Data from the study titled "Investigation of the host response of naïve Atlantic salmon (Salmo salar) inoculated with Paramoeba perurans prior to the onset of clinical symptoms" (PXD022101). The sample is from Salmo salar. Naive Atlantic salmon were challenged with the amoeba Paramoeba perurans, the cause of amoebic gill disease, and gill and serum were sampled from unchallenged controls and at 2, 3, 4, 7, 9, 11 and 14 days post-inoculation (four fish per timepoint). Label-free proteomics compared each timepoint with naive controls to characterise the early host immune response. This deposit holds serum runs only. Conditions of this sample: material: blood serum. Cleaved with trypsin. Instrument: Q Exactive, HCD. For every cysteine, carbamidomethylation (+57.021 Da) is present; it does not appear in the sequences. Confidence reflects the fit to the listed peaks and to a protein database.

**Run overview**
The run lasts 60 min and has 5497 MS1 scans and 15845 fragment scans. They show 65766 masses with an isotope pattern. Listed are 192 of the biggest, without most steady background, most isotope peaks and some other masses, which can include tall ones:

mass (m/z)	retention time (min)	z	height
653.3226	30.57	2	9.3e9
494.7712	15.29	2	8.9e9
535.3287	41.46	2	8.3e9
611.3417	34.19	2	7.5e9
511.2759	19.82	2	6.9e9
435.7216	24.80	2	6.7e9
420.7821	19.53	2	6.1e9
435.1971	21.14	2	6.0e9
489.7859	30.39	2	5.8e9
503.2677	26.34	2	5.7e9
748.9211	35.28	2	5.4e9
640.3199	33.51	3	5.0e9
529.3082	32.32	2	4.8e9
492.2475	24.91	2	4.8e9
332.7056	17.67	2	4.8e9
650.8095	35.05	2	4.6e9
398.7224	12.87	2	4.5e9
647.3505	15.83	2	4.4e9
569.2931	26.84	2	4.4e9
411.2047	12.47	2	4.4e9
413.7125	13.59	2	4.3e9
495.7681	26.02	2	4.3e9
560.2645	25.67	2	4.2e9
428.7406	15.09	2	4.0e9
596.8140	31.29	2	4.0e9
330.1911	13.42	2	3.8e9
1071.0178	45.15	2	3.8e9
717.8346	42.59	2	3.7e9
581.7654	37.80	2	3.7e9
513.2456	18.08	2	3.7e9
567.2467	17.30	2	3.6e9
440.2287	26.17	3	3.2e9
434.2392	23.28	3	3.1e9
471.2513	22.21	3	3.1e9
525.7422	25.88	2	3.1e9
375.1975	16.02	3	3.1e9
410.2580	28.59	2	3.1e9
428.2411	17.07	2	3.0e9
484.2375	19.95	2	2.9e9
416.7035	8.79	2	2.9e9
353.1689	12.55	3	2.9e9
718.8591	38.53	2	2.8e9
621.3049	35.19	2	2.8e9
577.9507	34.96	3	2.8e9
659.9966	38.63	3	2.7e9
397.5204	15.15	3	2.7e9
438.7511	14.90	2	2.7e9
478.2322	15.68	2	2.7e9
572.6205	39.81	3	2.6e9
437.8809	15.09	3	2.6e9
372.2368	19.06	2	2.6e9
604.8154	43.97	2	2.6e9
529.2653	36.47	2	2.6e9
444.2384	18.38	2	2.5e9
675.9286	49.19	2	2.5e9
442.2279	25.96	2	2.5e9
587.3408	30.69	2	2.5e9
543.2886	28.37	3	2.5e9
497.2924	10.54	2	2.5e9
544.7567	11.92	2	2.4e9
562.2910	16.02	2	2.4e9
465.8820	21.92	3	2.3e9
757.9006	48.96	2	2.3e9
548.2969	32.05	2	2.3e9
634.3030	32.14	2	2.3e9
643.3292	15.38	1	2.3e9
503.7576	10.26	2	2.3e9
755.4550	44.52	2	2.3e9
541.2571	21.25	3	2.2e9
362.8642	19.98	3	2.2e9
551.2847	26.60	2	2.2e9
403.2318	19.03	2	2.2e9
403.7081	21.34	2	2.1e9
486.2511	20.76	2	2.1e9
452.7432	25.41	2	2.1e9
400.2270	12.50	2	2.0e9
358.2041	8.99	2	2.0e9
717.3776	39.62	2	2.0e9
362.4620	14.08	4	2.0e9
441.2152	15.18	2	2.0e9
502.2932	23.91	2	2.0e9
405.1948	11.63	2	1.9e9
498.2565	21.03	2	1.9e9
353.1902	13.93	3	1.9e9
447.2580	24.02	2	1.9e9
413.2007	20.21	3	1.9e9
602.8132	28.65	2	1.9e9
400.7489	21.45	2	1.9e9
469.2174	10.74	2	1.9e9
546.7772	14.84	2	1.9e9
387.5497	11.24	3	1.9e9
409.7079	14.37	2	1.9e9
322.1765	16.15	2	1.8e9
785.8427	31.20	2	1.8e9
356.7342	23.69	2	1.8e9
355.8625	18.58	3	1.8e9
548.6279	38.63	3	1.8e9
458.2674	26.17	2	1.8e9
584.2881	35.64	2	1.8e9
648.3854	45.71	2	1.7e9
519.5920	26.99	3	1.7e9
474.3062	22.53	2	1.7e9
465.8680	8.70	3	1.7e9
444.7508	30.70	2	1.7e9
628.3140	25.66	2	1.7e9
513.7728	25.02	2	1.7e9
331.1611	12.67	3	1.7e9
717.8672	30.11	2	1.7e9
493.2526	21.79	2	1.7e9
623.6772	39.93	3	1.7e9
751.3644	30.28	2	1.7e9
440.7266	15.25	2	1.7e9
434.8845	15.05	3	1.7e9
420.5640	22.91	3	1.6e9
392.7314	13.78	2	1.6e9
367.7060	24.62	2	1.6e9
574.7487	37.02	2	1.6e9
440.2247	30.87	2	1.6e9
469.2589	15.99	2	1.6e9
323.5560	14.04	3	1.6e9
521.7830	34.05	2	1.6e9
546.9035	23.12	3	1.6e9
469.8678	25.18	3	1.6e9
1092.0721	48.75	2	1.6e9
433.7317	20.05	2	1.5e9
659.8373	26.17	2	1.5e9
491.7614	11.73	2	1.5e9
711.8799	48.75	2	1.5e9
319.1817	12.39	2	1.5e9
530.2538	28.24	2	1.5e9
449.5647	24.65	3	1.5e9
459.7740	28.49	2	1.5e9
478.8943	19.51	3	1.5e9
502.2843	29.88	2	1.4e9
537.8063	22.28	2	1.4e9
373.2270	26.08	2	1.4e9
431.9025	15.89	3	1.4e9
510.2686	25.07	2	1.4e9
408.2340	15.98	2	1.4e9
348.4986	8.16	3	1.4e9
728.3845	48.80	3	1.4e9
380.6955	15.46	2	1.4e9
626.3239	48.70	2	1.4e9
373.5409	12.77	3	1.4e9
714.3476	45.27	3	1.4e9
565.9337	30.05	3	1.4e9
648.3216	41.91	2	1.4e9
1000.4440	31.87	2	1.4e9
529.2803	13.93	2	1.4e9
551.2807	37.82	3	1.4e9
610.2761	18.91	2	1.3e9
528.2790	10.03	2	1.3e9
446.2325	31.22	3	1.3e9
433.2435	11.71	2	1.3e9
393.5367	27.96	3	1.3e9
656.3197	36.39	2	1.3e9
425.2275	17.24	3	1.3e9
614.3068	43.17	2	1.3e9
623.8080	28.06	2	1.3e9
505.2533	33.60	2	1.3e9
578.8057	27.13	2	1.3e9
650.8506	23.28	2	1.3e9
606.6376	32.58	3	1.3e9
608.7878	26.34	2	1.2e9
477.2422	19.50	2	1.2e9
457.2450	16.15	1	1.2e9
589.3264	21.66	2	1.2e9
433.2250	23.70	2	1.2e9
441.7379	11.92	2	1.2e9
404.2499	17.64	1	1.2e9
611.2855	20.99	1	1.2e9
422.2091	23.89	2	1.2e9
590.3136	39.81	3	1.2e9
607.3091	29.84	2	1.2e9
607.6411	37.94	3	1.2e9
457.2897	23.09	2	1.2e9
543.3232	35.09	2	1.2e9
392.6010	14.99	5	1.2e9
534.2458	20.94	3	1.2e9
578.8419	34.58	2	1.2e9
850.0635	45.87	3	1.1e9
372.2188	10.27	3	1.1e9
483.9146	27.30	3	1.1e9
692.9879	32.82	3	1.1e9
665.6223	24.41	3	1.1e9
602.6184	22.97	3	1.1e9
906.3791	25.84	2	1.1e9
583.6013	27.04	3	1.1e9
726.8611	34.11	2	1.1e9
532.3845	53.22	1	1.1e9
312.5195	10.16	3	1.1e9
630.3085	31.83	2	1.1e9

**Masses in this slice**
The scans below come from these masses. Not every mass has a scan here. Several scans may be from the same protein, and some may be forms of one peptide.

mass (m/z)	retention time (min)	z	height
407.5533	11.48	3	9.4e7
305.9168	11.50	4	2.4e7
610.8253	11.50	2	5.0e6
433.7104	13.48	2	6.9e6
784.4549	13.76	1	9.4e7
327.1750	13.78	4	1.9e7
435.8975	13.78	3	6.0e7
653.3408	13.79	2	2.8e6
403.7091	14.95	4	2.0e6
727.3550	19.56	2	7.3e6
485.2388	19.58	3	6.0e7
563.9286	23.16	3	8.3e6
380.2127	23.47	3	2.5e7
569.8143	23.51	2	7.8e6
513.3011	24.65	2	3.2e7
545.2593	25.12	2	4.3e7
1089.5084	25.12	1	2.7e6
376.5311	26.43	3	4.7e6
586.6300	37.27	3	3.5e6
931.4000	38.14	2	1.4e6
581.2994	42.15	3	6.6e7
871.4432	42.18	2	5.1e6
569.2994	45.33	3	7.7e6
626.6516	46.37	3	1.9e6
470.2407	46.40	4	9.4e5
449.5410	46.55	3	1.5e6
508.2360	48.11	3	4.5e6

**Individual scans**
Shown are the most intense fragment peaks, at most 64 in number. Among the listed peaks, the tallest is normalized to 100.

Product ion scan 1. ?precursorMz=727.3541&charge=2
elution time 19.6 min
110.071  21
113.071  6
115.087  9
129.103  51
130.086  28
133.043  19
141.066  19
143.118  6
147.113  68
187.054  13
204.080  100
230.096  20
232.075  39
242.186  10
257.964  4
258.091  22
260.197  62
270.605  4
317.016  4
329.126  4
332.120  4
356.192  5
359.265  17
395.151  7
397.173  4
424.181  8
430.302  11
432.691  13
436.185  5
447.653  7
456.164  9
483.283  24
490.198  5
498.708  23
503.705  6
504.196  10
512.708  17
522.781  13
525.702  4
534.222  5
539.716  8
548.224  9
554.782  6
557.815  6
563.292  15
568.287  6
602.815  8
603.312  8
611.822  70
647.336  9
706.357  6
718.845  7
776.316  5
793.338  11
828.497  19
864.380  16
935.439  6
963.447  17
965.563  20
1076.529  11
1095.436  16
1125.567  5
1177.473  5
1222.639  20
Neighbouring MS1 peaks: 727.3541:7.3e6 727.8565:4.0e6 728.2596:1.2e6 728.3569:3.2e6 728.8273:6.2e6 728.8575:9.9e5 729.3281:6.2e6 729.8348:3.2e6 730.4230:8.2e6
Candidate sequences:
  CAPCHNNGLAVLK: 99%
From: Complement component C8 beta chain (c8b, A0A1S3R506)
Peak labels:
- 110.071: Imm-H
- 129.103: y1-H2O
- 130.086: y1-NH3
- 133.043: a1
- 147.113: y1
- 204.080: a2
- 230.096: internal-PC-CO
- 232.075: b2
- 242.186: y2-H2O
- 258.091: internal-PC
- 260.197: y2
- 329.126: b3
- 356.192: internal-NGLA
- 359.265: y3
- 395.151: internal-PCH
- 430.302: y4
- 447.653: b8-NH3^2+
- 456.164: b8^2+
- 483.283: y9^2+
- 503.705: b9-H2O^2+
- 504.196: b9-NH3^2+
- 512.708: b9^2+
- 539.716: b10-NH3^2+
- 548.224: b10^2+
- 554.782: y10-NH3^2+
- 563.292: y10^2+
- 603.312: y11-NH3^2+
- 611.822: y11^2+
- 647.336: y12^2+
- 718.845: prec-NH3^2+
- 828.497: y8
- 965.563: y9
- 1095.436: b10
- 1125.567: y10
- 1177.473: b11-NH3
- 1222.639: y11

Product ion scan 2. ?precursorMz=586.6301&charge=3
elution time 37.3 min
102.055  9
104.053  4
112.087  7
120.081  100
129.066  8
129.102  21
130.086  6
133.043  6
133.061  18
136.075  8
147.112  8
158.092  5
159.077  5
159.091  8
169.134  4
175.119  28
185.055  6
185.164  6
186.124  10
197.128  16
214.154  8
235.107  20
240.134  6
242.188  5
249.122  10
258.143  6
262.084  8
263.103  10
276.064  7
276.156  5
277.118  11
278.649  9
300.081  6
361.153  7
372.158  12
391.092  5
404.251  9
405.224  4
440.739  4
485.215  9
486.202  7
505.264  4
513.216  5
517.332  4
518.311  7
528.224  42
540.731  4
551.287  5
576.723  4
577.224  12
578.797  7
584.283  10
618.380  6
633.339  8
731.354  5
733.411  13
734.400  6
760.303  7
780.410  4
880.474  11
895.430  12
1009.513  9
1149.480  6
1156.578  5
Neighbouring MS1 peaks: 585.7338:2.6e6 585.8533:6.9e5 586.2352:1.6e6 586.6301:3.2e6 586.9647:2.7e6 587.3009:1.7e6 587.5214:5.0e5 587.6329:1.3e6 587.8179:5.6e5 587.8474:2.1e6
Candidate sequences:
  QIM(ox)NVFEFDTIKEK: 99%
From: Antithrombin-III (antithrombin, Q9PTA8)
Peak labels:
- 102.055: Imm-E
- 104.053: Imm-M
- 120.081: Imm-F
- 129.102: y1-H2O
- 130.086: y1-NH3
- 147.112: y1
- 214.154: a2
- 258.143: y2-H2O
- 276.156: y2
- 361.153: internal-M(ox)NV
- 372.158: b3-NH3
- 404.251: y3
- 440.739: y7^2+
- 485.215: b4-H2O
- 486.202: b4-NH3
- 505.264: y8^2+
- 517.332: y4
- 578.797: y9^2+
- 584.283: b5-H2O
- 618.380: y5
- 731.354: b6-H2O
- 733.411: y6
- 880.474: y7
- 1009.513: y8
- 1156.578: y9

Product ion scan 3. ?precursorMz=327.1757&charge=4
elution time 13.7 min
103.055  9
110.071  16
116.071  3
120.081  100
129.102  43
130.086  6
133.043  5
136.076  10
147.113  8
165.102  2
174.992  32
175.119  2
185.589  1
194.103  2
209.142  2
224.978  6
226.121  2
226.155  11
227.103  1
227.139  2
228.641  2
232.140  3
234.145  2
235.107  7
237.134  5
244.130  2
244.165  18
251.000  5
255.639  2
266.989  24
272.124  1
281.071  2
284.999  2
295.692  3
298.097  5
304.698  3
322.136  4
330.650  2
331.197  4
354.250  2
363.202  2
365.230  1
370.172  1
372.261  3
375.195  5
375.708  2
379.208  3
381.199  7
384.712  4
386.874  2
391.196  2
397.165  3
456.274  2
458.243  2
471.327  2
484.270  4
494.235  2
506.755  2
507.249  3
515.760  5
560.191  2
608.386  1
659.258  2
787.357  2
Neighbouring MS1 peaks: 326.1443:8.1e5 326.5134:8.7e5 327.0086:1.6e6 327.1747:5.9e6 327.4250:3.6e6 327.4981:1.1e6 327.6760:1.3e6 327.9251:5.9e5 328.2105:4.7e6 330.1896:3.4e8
Candidate sequences:
  FKDFCHVKPK: 99%
From: a variant or close relative of Antithrombin-III (antithrombin, Q9PTA8)
Peak labels:
- 110.071: Imm-H
- 120.081: Imm-F
- 129.102: y1-H2O
- 130.086: y1-NH3
- 133.043: Imm-C(cam)
- 147.113: y1
- 226.155: y2-H2O
- 227.139: y2-NH3
- 237.134: internal-HV
- 244.130: internal-KD
- 244.165: y2
- 298.097: internal-CH
- 304.698: y5^2+
- 354.250: y3-H2O
- 363.202: a3
- 365.230: internal-HVK
- 372.261: y3
- 384.712: y6^2+
- 386.874: y9^3+
- 391.196: b3
- 397.165: internal-CHV
- 458.243: y7^2+
- 471.327: y4
- 506.755: y8-H2O^2+
- 507.249: y8-NH3^2+
- 515.760: y8^2+
- 560.191: internal-DFCH
- 608.386: y5

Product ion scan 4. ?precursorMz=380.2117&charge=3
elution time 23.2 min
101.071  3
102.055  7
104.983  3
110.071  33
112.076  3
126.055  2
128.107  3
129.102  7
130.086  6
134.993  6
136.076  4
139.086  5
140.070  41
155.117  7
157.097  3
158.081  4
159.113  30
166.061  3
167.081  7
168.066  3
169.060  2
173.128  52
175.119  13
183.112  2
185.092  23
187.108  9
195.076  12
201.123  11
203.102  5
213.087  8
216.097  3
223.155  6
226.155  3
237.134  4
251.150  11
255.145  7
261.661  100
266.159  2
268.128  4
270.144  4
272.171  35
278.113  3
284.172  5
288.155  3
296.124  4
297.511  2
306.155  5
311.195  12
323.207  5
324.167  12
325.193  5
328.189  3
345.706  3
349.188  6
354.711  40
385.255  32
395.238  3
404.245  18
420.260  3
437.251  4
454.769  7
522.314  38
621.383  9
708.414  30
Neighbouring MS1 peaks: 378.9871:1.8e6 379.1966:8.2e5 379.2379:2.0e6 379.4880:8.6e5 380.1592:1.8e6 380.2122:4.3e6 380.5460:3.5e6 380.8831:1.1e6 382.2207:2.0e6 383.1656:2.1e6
Candidate sequences:
  ETTVSVHLPR: 99%
From: a variant or close relative of Antithrombin-III (antithrombin, Q9PTA8)
Peak labels:
- 102.055: a1
- 110.071: Imm-H
- 159.113: internal-VS-CO
- 173.128: internal-TV-CO
- 175.119: y1
- 183.112: internal-TV-H2O
- 187.108: internal-VS
- 201.123: internal-TV
- 203.102: a2
- 213.087: b2-H2O
- 223.155: internal-HL-CO
- 237.134: internal-VH
- 251.150: internal-HL
- 255.145: y2-NH3
- 261.661: y4^2+
- 270.144: internal-TVS-H2O
- 272.171: y2
- 288.155: internal-TVS
- 306.155: internal-SVH-H2O
- 311.195: y5^2+
- 324.167: internal-SVH
- 345.706: y6-H2O^2+
- 354.711: y6^2+
- 385.255: y3
- 395.238: y7-H2O^2+
- 404.245: y7^2+
- 437.251: internal-SVHL
- 454.769: y8^2+
- 522.314: y4
- 621.383: y5
- 708.414: y6

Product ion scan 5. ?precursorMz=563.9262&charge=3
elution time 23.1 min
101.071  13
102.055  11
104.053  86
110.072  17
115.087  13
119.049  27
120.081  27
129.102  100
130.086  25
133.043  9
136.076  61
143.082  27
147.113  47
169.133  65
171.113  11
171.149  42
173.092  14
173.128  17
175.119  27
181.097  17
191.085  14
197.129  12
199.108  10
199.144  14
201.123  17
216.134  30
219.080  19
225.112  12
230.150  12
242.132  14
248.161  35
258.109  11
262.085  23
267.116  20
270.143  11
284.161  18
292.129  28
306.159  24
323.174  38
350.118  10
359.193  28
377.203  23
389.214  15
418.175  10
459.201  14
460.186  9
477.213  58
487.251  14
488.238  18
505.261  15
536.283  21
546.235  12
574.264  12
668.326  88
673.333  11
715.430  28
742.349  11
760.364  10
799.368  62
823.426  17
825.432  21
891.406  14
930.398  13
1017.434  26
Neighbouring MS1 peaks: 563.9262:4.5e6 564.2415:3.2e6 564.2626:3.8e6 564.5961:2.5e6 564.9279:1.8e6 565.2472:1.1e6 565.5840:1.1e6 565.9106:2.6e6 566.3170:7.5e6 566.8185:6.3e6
Candidate sequences:
  SKTCPVSMMYQETK: 99%
From: Antithrombin-III (antithrombin, Q9PTA8)
Peak labels:
- 101.071: Imm-Q
- 102.055: Imm-E
- 104.053: Imm-M
- 129.102: y1-H2O
- 130.086: y1-NH3
- 133.043: Imm-C(cam)
- 136.076: Imm-Y
- 147.113: y1
- 169.133: internal-PV-CO
- 191.085: internal-SM-CO
- 197.129: internal-PV
- 199.108: b2-NH3
- 216.134: b2
- 219.080: internal-SM
- 230.150: y2-H2O
- 248.161: y2
- 258.109: internal-QE
- 262.085: internal-TC
- 284.161: internal-PVS
- 292.129: internal-YQ
- 350.118: internal-SMM
- 359.193: y3-H2O
- 377.203: y3
- 459.201: b4-H2O
- 460.186: b4-NH3
- 477.213: b4
- 487.251: y4-H2O
- 488.238: y4-NH3
- 505.261: y4
- 574.264: b5
- 668.326: y5
- 673.333: b6
- 742.349: b7-H2O
- 760.364: b7
- 799.368: y6
- 891.406: b8
- 930.398: y7
- 1017.434: y8

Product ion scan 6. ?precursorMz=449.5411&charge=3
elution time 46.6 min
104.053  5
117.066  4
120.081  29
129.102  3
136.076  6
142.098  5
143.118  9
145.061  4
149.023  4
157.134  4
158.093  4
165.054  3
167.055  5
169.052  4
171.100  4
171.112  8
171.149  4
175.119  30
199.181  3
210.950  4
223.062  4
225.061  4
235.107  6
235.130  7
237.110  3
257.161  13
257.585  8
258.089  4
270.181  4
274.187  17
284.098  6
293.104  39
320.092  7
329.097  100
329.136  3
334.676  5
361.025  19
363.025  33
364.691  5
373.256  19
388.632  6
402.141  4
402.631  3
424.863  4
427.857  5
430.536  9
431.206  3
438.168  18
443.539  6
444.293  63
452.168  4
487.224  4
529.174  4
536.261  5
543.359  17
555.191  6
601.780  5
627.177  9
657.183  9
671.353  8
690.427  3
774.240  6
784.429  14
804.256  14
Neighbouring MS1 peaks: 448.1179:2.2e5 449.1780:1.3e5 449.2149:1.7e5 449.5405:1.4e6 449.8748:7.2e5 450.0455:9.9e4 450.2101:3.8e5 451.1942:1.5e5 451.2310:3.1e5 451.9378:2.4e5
Candidate sequences:
  GSMVEDFVAVVR plus a calcium ion in place of two protons (+37.947 Da), site not determined: 90%
From: Complement component C8 beta chain (c8b, A0A1S3R506)
Peak labels:
- 104.053: Imm-M
- 117.066: a2
- 120.081: Imm-F
- 145.061: b2
- 158.093: y1-NH3
- 175.119: y1
- 257.161: y2-NH3
- 258.089: b3-H2O
- 270.181: internal-VAV
- 274.187: y2
- 373.256: y3
- 430.536: y11^3+
- 443.539: prec-H2O^3+
- 444.293: y4
- 536.261: y9^2+
- 543.359: y5
- 601.780: y10^2+
- 657.183: b6
- 690.427: y6
- 804.256: b7

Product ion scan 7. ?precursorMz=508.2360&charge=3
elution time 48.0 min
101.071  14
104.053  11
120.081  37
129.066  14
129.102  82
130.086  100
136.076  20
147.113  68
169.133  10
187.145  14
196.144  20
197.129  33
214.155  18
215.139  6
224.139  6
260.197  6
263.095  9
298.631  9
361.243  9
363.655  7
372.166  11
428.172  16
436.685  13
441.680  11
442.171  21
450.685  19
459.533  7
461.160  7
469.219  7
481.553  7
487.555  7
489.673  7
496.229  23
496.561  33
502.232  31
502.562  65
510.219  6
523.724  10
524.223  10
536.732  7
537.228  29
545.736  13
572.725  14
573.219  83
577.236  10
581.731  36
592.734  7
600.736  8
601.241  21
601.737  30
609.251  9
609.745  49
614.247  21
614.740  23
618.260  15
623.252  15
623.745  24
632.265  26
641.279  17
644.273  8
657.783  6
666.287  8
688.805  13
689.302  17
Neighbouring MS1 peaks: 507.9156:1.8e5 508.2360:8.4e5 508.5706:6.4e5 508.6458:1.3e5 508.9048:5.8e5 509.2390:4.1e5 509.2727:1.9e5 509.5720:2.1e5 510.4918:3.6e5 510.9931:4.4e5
Candidate sequences:
  QIMNVFEFDTIK plus a calcium ion in place of two protons (+37.947 Da), site not determined: 40%
From: Antithrombin-III (antithrombin, Q9PTA8), if the peptide is right
Peak labels:
- 101.071: a1
- 104.053: Imm-M
- 120.081: Imm-F
- 129.102: y1-H2O
- 130.086: y1-NH3
- 147.113: y1
- 214.155: a2
- 224.139: b2-H2O
- 260.197: y2
- 361.243: y3
- 469.219: b4-H2O
- 502.232: prec-H2O^3+
- 502.562: prec-NH3^3+
- 510.219: y8-NH3^2+
- 632.265: y10-H2O^2+
- 641.279: y10^2+
- 688.805: y11-H2O^2+
- 689.302: y11-NH3^2+

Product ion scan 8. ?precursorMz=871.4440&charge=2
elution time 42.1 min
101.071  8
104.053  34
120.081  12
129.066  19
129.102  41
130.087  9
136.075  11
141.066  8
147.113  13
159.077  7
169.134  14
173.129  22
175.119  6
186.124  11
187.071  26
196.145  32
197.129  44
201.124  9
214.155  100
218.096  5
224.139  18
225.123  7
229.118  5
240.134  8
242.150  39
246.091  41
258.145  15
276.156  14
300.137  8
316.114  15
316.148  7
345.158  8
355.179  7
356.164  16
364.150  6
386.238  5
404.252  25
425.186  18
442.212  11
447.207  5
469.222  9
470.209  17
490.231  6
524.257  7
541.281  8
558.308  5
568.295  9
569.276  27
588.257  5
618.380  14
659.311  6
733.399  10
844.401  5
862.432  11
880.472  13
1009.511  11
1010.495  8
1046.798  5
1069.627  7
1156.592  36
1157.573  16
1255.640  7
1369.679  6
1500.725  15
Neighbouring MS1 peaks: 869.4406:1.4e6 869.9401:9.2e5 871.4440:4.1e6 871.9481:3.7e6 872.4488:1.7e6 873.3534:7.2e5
Relative to scan 2, the neutral mass is about 16.00 Da lighter. Recurring here: scan 2's y1, y2, y3, y5, y6, y7, y8 and y9.
Candidate sequences:
  QIMNVFEFDTIKEK: 99%
From: Antithrombin-III (antithrombin, Q9PTA8)
Peak labels:
- 101.071: a1
- 104.053: Imm-M
- 120.081: Imm-F
- 129.102: y1-H2O
- 130.087: y1-NH3
- 147.113: y1
- 214.155: a2
- 218.096: internal-MN-CO
- 224.139: b2-H2O
- 225.123: b2-NH3
- 242.150: b2
- 246.091: internal-MN
- 258.145: y2-H2O
- 276.156: y2
- 345.158: internal-MNV
- 355.179: b3-H2O
- 356.164: b3-NH3
- 364.150: internal-FDT
- 386.238: y3-H2O
- 404.252: y3
- 469.222: b4-H2O
- 470.209: b4-NH3
- 490.231: internal-NVFE
- 568.295: b5-H2O
- 569.276: b5-NH3
- 618.380: y5
- 733.399: y6
- 844.401: b7-H2O
- 862.432: prec-H2O^2+
- 880.472: y7
- 1009.511: y8
- 1156.592: y9
- 1255.640: y10
- 1369.679: y11
- 1500.725: y12

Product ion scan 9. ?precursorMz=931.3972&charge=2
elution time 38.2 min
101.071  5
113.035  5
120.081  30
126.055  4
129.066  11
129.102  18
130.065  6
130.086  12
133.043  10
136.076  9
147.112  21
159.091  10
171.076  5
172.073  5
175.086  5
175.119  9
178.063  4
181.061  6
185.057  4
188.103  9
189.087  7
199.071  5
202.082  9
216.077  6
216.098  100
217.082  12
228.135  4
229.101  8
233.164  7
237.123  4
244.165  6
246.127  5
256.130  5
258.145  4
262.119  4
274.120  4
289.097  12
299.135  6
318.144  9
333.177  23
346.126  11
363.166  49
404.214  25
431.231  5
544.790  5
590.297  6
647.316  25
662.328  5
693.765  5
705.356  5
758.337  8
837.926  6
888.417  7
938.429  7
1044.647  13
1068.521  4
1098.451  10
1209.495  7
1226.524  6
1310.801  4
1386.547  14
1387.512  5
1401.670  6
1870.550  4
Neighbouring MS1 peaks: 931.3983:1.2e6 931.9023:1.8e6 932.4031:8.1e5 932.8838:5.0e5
Candidate sequences:
  TNFLCQCYQGWAGEK: 90%
From: Hyaluronidase (hyal3, A0A1S3LI78)
Peak labels:
- 101.071: Imm-Q
- 120.081: Imm-F
- 129.066: internal-AG
- 129.102: y1-H2O
- 130.086: y1-NH3
- 133.043: Imm-C(cam)
- 136.076: Imm-Y
- 147.112: y1
- 159.091: Imm-W
- 188.103: a2
- 199.071: b2-NH3
- 216.098: b2
- 246.127: internal-LC-CO
- 258.145: y2-H2O
- 262.119: internal-NF
- 274.120: internal-LC
- 289.097: internal-CQ
- 333.177: y3
- 363.166: b3
- 404.214: y4
- 590.297: y5
- 647.316: y6
- 758.337: y7-NH3
- 938.429: y8
- 1098.451: y9
- 1209.495: y10-NH3
- 1226.524: y10
- 1386.547: y11

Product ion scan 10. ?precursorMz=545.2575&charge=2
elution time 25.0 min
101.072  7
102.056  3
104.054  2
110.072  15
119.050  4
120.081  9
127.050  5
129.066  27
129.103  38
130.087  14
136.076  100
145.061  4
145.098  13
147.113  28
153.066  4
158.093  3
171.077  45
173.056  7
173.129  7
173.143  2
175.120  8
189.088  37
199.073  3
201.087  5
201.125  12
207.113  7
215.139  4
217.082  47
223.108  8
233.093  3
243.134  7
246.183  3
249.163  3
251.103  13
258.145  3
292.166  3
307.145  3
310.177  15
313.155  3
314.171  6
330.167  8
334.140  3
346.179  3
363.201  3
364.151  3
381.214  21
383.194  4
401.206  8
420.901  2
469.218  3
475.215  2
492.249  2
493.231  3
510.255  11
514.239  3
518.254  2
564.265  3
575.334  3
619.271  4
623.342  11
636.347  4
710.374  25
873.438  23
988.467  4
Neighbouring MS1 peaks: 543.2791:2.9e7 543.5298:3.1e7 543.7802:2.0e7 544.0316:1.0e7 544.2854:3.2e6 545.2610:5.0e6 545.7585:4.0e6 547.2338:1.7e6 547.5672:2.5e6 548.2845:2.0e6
Candidate sequences:
  TDYSLEAYK: 99%
From: Complement component C8 beta chain (c8b, A0A1S3R506)
Peak labels:
- 102.056: Imm-E
- 129.103: y1-H2O
- 130.087: y1-NH3
- 136.076: Imm-Y
- 147.113: y1
- 173.129: internal-SL-CO
- 189.088: a2
- 199.073: b2-H2O
- 201.087: internal-EA
- 201.125: internal-SL
- 215.139: internal-LE-CO
- 217.082: b2
- 223.108: internal-YS-CO
- 233.093: internal-YS-H2O
- 243.134: internal-LE
- 251.103: internal-YS
- 292.166: y2-H2O
- 310.177: y2
- 314.171: internal-LEA
- 330.167: internal-SLE
- 363.201: y3-H2O
- 364.151: internal-EAY
- 381.214: y3
- 401.206: internal-SLEA
- 492.249: y4-H2O
- 493.231: y4-NH3
- 510.255: y4
- 623.342: y5
- 710.374: y6
- 873.438: y7
- 988.467: y8

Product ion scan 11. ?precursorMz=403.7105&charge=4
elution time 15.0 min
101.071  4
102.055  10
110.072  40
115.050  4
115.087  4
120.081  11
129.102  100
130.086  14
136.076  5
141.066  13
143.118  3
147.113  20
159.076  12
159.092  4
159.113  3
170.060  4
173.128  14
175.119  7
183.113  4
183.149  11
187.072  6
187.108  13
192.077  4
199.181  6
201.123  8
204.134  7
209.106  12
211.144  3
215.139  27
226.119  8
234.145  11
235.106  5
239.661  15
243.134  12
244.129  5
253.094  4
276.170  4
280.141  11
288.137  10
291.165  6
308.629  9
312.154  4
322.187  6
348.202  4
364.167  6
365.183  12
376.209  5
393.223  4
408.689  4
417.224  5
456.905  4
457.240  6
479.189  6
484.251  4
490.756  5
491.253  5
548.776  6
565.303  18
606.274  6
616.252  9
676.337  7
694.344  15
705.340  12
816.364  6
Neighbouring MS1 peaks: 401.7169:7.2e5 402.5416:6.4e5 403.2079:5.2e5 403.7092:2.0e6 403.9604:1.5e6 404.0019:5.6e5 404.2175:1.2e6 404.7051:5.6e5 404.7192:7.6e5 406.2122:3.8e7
Candidate sequences:
  DKPLKDVSIHDCGK: 99%
From: Peptidyl-prolyl cis-trans isomerase (PPIB, B5XCH3)
Peak labels:
- 110.072: Imm-H
- 129.102: y1-H2O
- 130.086: y1-NH3
- 147.113: y1
- 187.108: y2-NH3
- 204.134: y2
- 226.119: b2-H2O
- 244.129: b2
- 308.629: y5^2+
- 364.167: y3
- 408.689: y7^2+
- 456.905: y12^3+
- 457.240: y12^3+ M+1
- 479.189: y4
- 616.252: y5
- 676.337: y12-NH3^2+
- 816.364: y7

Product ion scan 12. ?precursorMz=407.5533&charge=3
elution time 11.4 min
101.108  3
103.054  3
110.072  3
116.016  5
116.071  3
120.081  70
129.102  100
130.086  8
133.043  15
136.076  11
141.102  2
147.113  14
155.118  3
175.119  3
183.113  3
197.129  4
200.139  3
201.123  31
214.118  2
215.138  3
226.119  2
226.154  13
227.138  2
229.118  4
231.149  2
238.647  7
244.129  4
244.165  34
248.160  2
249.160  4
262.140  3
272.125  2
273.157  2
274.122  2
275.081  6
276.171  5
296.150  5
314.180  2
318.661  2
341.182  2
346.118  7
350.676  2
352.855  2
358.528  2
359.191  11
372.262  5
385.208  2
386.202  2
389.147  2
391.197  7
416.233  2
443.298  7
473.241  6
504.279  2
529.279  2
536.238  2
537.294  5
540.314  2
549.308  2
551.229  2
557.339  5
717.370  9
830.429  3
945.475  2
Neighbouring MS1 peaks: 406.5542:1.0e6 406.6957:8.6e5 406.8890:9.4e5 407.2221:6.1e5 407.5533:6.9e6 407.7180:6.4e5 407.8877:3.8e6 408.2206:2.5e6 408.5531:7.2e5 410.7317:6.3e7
Candidate sequences:
  FKDICNAKPK: 99%
From: Antithrombin-III (antithrombin, Q9PTA8)
Peak labels:
- 101.108: Imm-K
- 120.081: Imm-F
- 129.102: y1-H2O
- 130.086: y1-NH3
- 133.043: Imm-C(cam)
- 147.113: y1
- 200.139: internal-AK
- 201.123: internal-DI-CO
- 226.154: y2-H2O
- 227.138: y2-NH3
- 229.118: internal-DI
- 244.129: b4-NH3^2+
- 244.165: y2
- 274.122: internal-IC
- 275.081: internal-CN
- 276.171: b2
- 314.180: internal-NAK
- 346.118: internal-CNA
- 350.676: y6-NH3^2+
- 358.528: y9^3+
- 359.191: y6^2+
- 372.262: y3
- 389.147: internal-DIC
- 391.197: b3
- 443.298: y4
- 473.241: y8^2+
- 504.279: b4
- 537.294: y9^2+
- 540.314: y5-NH3
- 557.339: y5
- 717.370: y6
- 945.475: y8

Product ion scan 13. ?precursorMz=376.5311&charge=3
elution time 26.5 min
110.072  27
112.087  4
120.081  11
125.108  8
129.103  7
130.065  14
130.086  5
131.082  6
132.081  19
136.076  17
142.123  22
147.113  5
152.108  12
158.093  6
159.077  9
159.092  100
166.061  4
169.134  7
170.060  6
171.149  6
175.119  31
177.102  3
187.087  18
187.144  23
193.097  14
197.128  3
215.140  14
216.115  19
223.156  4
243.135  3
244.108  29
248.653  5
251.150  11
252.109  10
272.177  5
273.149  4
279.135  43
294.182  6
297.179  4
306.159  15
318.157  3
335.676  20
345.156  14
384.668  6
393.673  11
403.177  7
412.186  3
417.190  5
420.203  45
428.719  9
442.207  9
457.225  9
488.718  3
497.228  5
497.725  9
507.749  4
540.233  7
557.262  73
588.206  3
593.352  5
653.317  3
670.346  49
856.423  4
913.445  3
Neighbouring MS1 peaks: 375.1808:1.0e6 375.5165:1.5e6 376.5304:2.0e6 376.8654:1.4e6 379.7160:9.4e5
Candidate sequences:
  LTGWLHNMR: 99%
From: Antithrombin-III (antithrombin, Q9PTA8)
Peak labels:
- 110.072: Imm-H
- 112.087: Imm-R-NH3
- 131.082: internal-TG-CO
- 158.093: y1-NH3
- 159.077: internal-TG
- 159.092: Imm-W
- 175.119: y1
- 187.144: a2
- 197.128: b2-H2O
- 215.140: b2
- 216.115: internal-GW-CO
- 223.156: internal-LH-CO
- 244.108: internal-GW
- 251.150: internal-LH
- 252.109: internal-HN
- 279.135: y4^2+
- 306.159: y2
- 335.676: y5^2+
- 345.156: internal-TGW
- 403.177: y3-NH3
- 420.203: y3
- 428.719: y6^2+
- 457.225: y7^2+
- 507.749: y8^2+
- 540.233: y4-NH3
- 557.262: y4
- 653.317: y5-NH3
- 670.346: y5
- 856.423: y6
- 913.445: y7

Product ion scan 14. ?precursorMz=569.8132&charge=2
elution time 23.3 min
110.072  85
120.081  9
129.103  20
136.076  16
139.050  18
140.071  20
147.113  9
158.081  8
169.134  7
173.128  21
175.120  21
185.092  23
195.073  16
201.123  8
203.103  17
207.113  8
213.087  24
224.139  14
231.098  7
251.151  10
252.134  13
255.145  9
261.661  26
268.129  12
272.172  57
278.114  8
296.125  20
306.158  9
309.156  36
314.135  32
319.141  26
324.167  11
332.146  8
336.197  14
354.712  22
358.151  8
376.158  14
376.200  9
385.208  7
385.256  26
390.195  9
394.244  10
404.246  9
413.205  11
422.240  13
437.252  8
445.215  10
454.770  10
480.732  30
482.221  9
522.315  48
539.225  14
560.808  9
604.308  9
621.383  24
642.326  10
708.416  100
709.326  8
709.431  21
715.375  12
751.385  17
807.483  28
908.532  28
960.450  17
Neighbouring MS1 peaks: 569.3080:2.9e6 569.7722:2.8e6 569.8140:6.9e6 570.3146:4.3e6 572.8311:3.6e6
Same neutral mass as scan 4, in a different charge state and at about the same time. Recurring here: that scan's y2, y3, y4, y5, y6, y6^2+, y7^2+ and y8^2+.
Candidate sequences:
  ETTVSVHLPR: 99%
From: a variant or close relative of Antithrombin-III (antithrombin, Q9PTA8)
Peak labels:
- 110.072: Imm-H
- 173.128: internal-TV-CO
- 175.120: y1
- 201.123: internal-TV
- 203.103: a2
- 213.087: b2-H2O
- 231.098: b2
- 251.151: internal-HL
- 255.145: y2-NH3
- 272.172: y2
- 306.158: internal-SVH-H2O
- 314.135: b3-H2O
- 324.167: internal-SVH
- 332.146: b3
- 354.712: y6^2+
- 385.256: y3
- 404.246: y7^2+
- 413.205: b4-H2O
- 437.252: internal-SVHL
- 454.770: y8^2+
- 522.315: y4
- 560.808: prec-H2O^2+
- 621.383: y5
- 708.416: y6
- 807.483: y7
- 908.532: y8

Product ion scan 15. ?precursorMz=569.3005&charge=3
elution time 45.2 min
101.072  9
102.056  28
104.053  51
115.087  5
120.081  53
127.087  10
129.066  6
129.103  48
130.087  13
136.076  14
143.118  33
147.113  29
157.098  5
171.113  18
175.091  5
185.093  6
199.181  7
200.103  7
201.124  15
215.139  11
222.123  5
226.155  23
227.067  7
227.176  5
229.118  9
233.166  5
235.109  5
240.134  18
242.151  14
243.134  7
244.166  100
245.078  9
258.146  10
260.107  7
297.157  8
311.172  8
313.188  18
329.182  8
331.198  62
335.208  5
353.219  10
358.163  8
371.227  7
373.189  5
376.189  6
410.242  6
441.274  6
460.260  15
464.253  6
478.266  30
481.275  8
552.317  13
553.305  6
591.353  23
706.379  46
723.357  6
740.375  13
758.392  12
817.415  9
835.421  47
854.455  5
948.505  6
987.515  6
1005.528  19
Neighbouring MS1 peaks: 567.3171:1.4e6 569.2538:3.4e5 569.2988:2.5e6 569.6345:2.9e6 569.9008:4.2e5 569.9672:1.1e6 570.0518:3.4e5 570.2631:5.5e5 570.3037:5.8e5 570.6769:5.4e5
Candidate sequences:
  EKLQAMGLEDLFSPK: 99%
From: Antithrombin-III (antithrombin, Q9PTA8)
Peak labels:
- 101.072: Imm-Q
- 102.056: a1
- 104.053: Imm-M
- 120.081: Imm-F
- 129.103: y1-H2O
- 130.087: y1-NH3
- 143.118: internal-GL-CO
- 147.113: y1
- 157.098: y3-H2O^2+
- 171.113: internal-GL
- 185.093: internal-SP
- 200.103: internal-QA
- 201.124: internal-DL-CO
- 215.139: internal-LE-CO
- 226.155: y2-H2O
- 227.067: internal-ED-H2O
- 229.118: internal-DL
- 235.109: internal-FS
- 240.134: b2-H2O
- 242.151: internal-LQ
- 243.134: internal-LE
- 244.166: y2
- 245.078: internal-ED
- 258.146: b2
- 260.107: internal-AMG
- 313.188: y3-H2O
- 331.198: y3
- 353.219: b3-H2O
- 358.163: internal-LED
- 371.227: b3
- 373.189: internal-AMGL
- 376.189: internal-DLF
- 460.260: y4-H2O
- 478.266: y4
- 481.275: b4-H2O
- 552.317: b5-H2O
- 591.353: y5
- 706.379: y6
- 723.357: b13-NH3^2+
- 740.375: b7-H2O
- 758.392: b7
- 817.415: y7-H2O
- 835.421: y7
- 948.505: y8
- 987.515: y9-H2O
- 1005.528: y9

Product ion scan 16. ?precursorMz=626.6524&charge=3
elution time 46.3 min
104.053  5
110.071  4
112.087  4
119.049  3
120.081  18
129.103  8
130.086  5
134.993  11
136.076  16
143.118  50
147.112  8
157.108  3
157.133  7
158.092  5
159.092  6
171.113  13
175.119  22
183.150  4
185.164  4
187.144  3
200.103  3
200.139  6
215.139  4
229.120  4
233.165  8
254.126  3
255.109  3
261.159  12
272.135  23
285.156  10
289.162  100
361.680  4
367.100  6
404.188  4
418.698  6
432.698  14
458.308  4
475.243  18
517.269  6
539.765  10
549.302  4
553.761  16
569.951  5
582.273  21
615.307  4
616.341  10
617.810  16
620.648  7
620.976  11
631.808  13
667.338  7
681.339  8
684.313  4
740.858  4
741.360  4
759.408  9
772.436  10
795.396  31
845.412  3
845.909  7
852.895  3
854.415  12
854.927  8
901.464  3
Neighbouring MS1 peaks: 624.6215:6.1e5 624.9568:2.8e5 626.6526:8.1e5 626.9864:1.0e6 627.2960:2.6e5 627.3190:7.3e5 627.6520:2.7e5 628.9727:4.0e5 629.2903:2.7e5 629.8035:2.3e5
Candidate sequences:
  GINILNSNLEGVVIDNR plus a calcium ion in place of two protons (+37.947 Da), site not determined: 90%
From: Complement component C8 beta chain (c8b, A0A1S3R506)
Peak labels:
- 112.087: Imm-R-NH3
- 143.118: a2
- 157.108: y1-H2O
- 158.092: y1-NH3
- 171.113: b2
- 175.119: y1
- 229.120: internal-ID
- 272.135: y2-NH3
- 285.156: b3
- 289.162: y2
- 404.188: y3
- 517.269: y4
- 569.951: y15^3+
- 616.341: y5
- 620.648: prec-H2O^3+
- 620.976: prec-NH3^3+
- 684.313: y12^2+
- 740.858: y13^2+
- 741.360: y13^2+ M+1
- 772.436: y7
- 845.412: y15-H2O^2+
- 845.909: y15-NH3^2+
- 854.415: y15^2+

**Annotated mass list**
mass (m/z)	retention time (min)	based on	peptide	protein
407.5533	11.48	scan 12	FKDICNAKPK	antithrombin
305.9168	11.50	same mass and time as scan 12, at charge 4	FKDICNAKPK	antithrombin
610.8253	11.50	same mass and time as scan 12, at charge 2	FKDICNAKPK	antithrombin
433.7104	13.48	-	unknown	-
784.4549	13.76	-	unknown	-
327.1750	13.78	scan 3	FKDFCHVKPK	a variant or close relative of antithrombin
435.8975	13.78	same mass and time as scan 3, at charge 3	FKDFCHVKPK	a variant or close relative of antithrombin
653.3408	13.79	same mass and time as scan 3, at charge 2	FKDFCHVKPK	a variant or close relative of antithrombin
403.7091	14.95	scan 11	DKPLKDVSIHDCGK	PPIB
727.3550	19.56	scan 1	CAPCHNNGLAVLK	c8b
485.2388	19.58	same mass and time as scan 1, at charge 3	CAPCHNNGLAVLK	c8b
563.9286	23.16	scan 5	SKTCPVSMMYQETK	antithrombin
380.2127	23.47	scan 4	ETTVSVHLPR	a variant or close relative of antithrombin
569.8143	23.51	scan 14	ETTVSVHLPR	a variant or close relative of antithrombin
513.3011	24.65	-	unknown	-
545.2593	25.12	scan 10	TDYSLEAYK	c8b
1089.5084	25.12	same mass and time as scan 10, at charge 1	TDYSLEAYK	c8b
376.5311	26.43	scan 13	LTGWLHNMR	antithrombin
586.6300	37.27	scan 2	QIM(ox)NVFEFDTIKEK	antithrombin
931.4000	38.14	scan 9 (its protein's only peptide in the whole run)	TNFLCQCYQGWAGEK	hyal3 (rests on one peptide)
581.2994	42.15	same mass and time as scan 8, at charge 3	QIMNVFEFDTIKEK	antithrombin
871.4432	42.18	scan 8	QIMNVFEFDTIKEK	antithrombin
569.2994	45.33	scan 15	EKLQAMGLEDLFSPK	antithrombin
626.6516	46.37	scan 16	GINILNSNLEGVVIDNR with a calcium ion in place of two protons (+37.947 Da) (unlocalised)	c8b
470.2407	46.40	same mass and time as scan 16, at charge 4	GINILNSNLEGVVIDNR, carrying a calcium ion in place of two protons (+37.947 Da) at an undetermined site	c8b
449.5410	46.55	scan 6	GSMVEDFVAVVR and a calcium ion in place of two protons (+37.947 Da), position not fixed by the fragments	c8b
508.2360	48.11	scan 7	QIMNVFEFDTIK plus a calcium ion in place of two protons (+37.947 Da), site not determined (only a guess)	antithrombin, if the peptide is right

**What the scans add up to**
- Scans 1, 6, 10 and 16: 4 peptides of Complement component C8 beta chain (c8b, A0A1S3R506). These scans cover residues 829-845, 1019-1027, 1068-1079 and 1156-1168 of its 1242 residues.
- Scans 2, 3, 4, 5, 8, 12, 13, 14 and 15: 7 peptides of Antithrombin-III (antithrombin, Q9PTA8) or of its close relatives. Scan 7 may belong here too.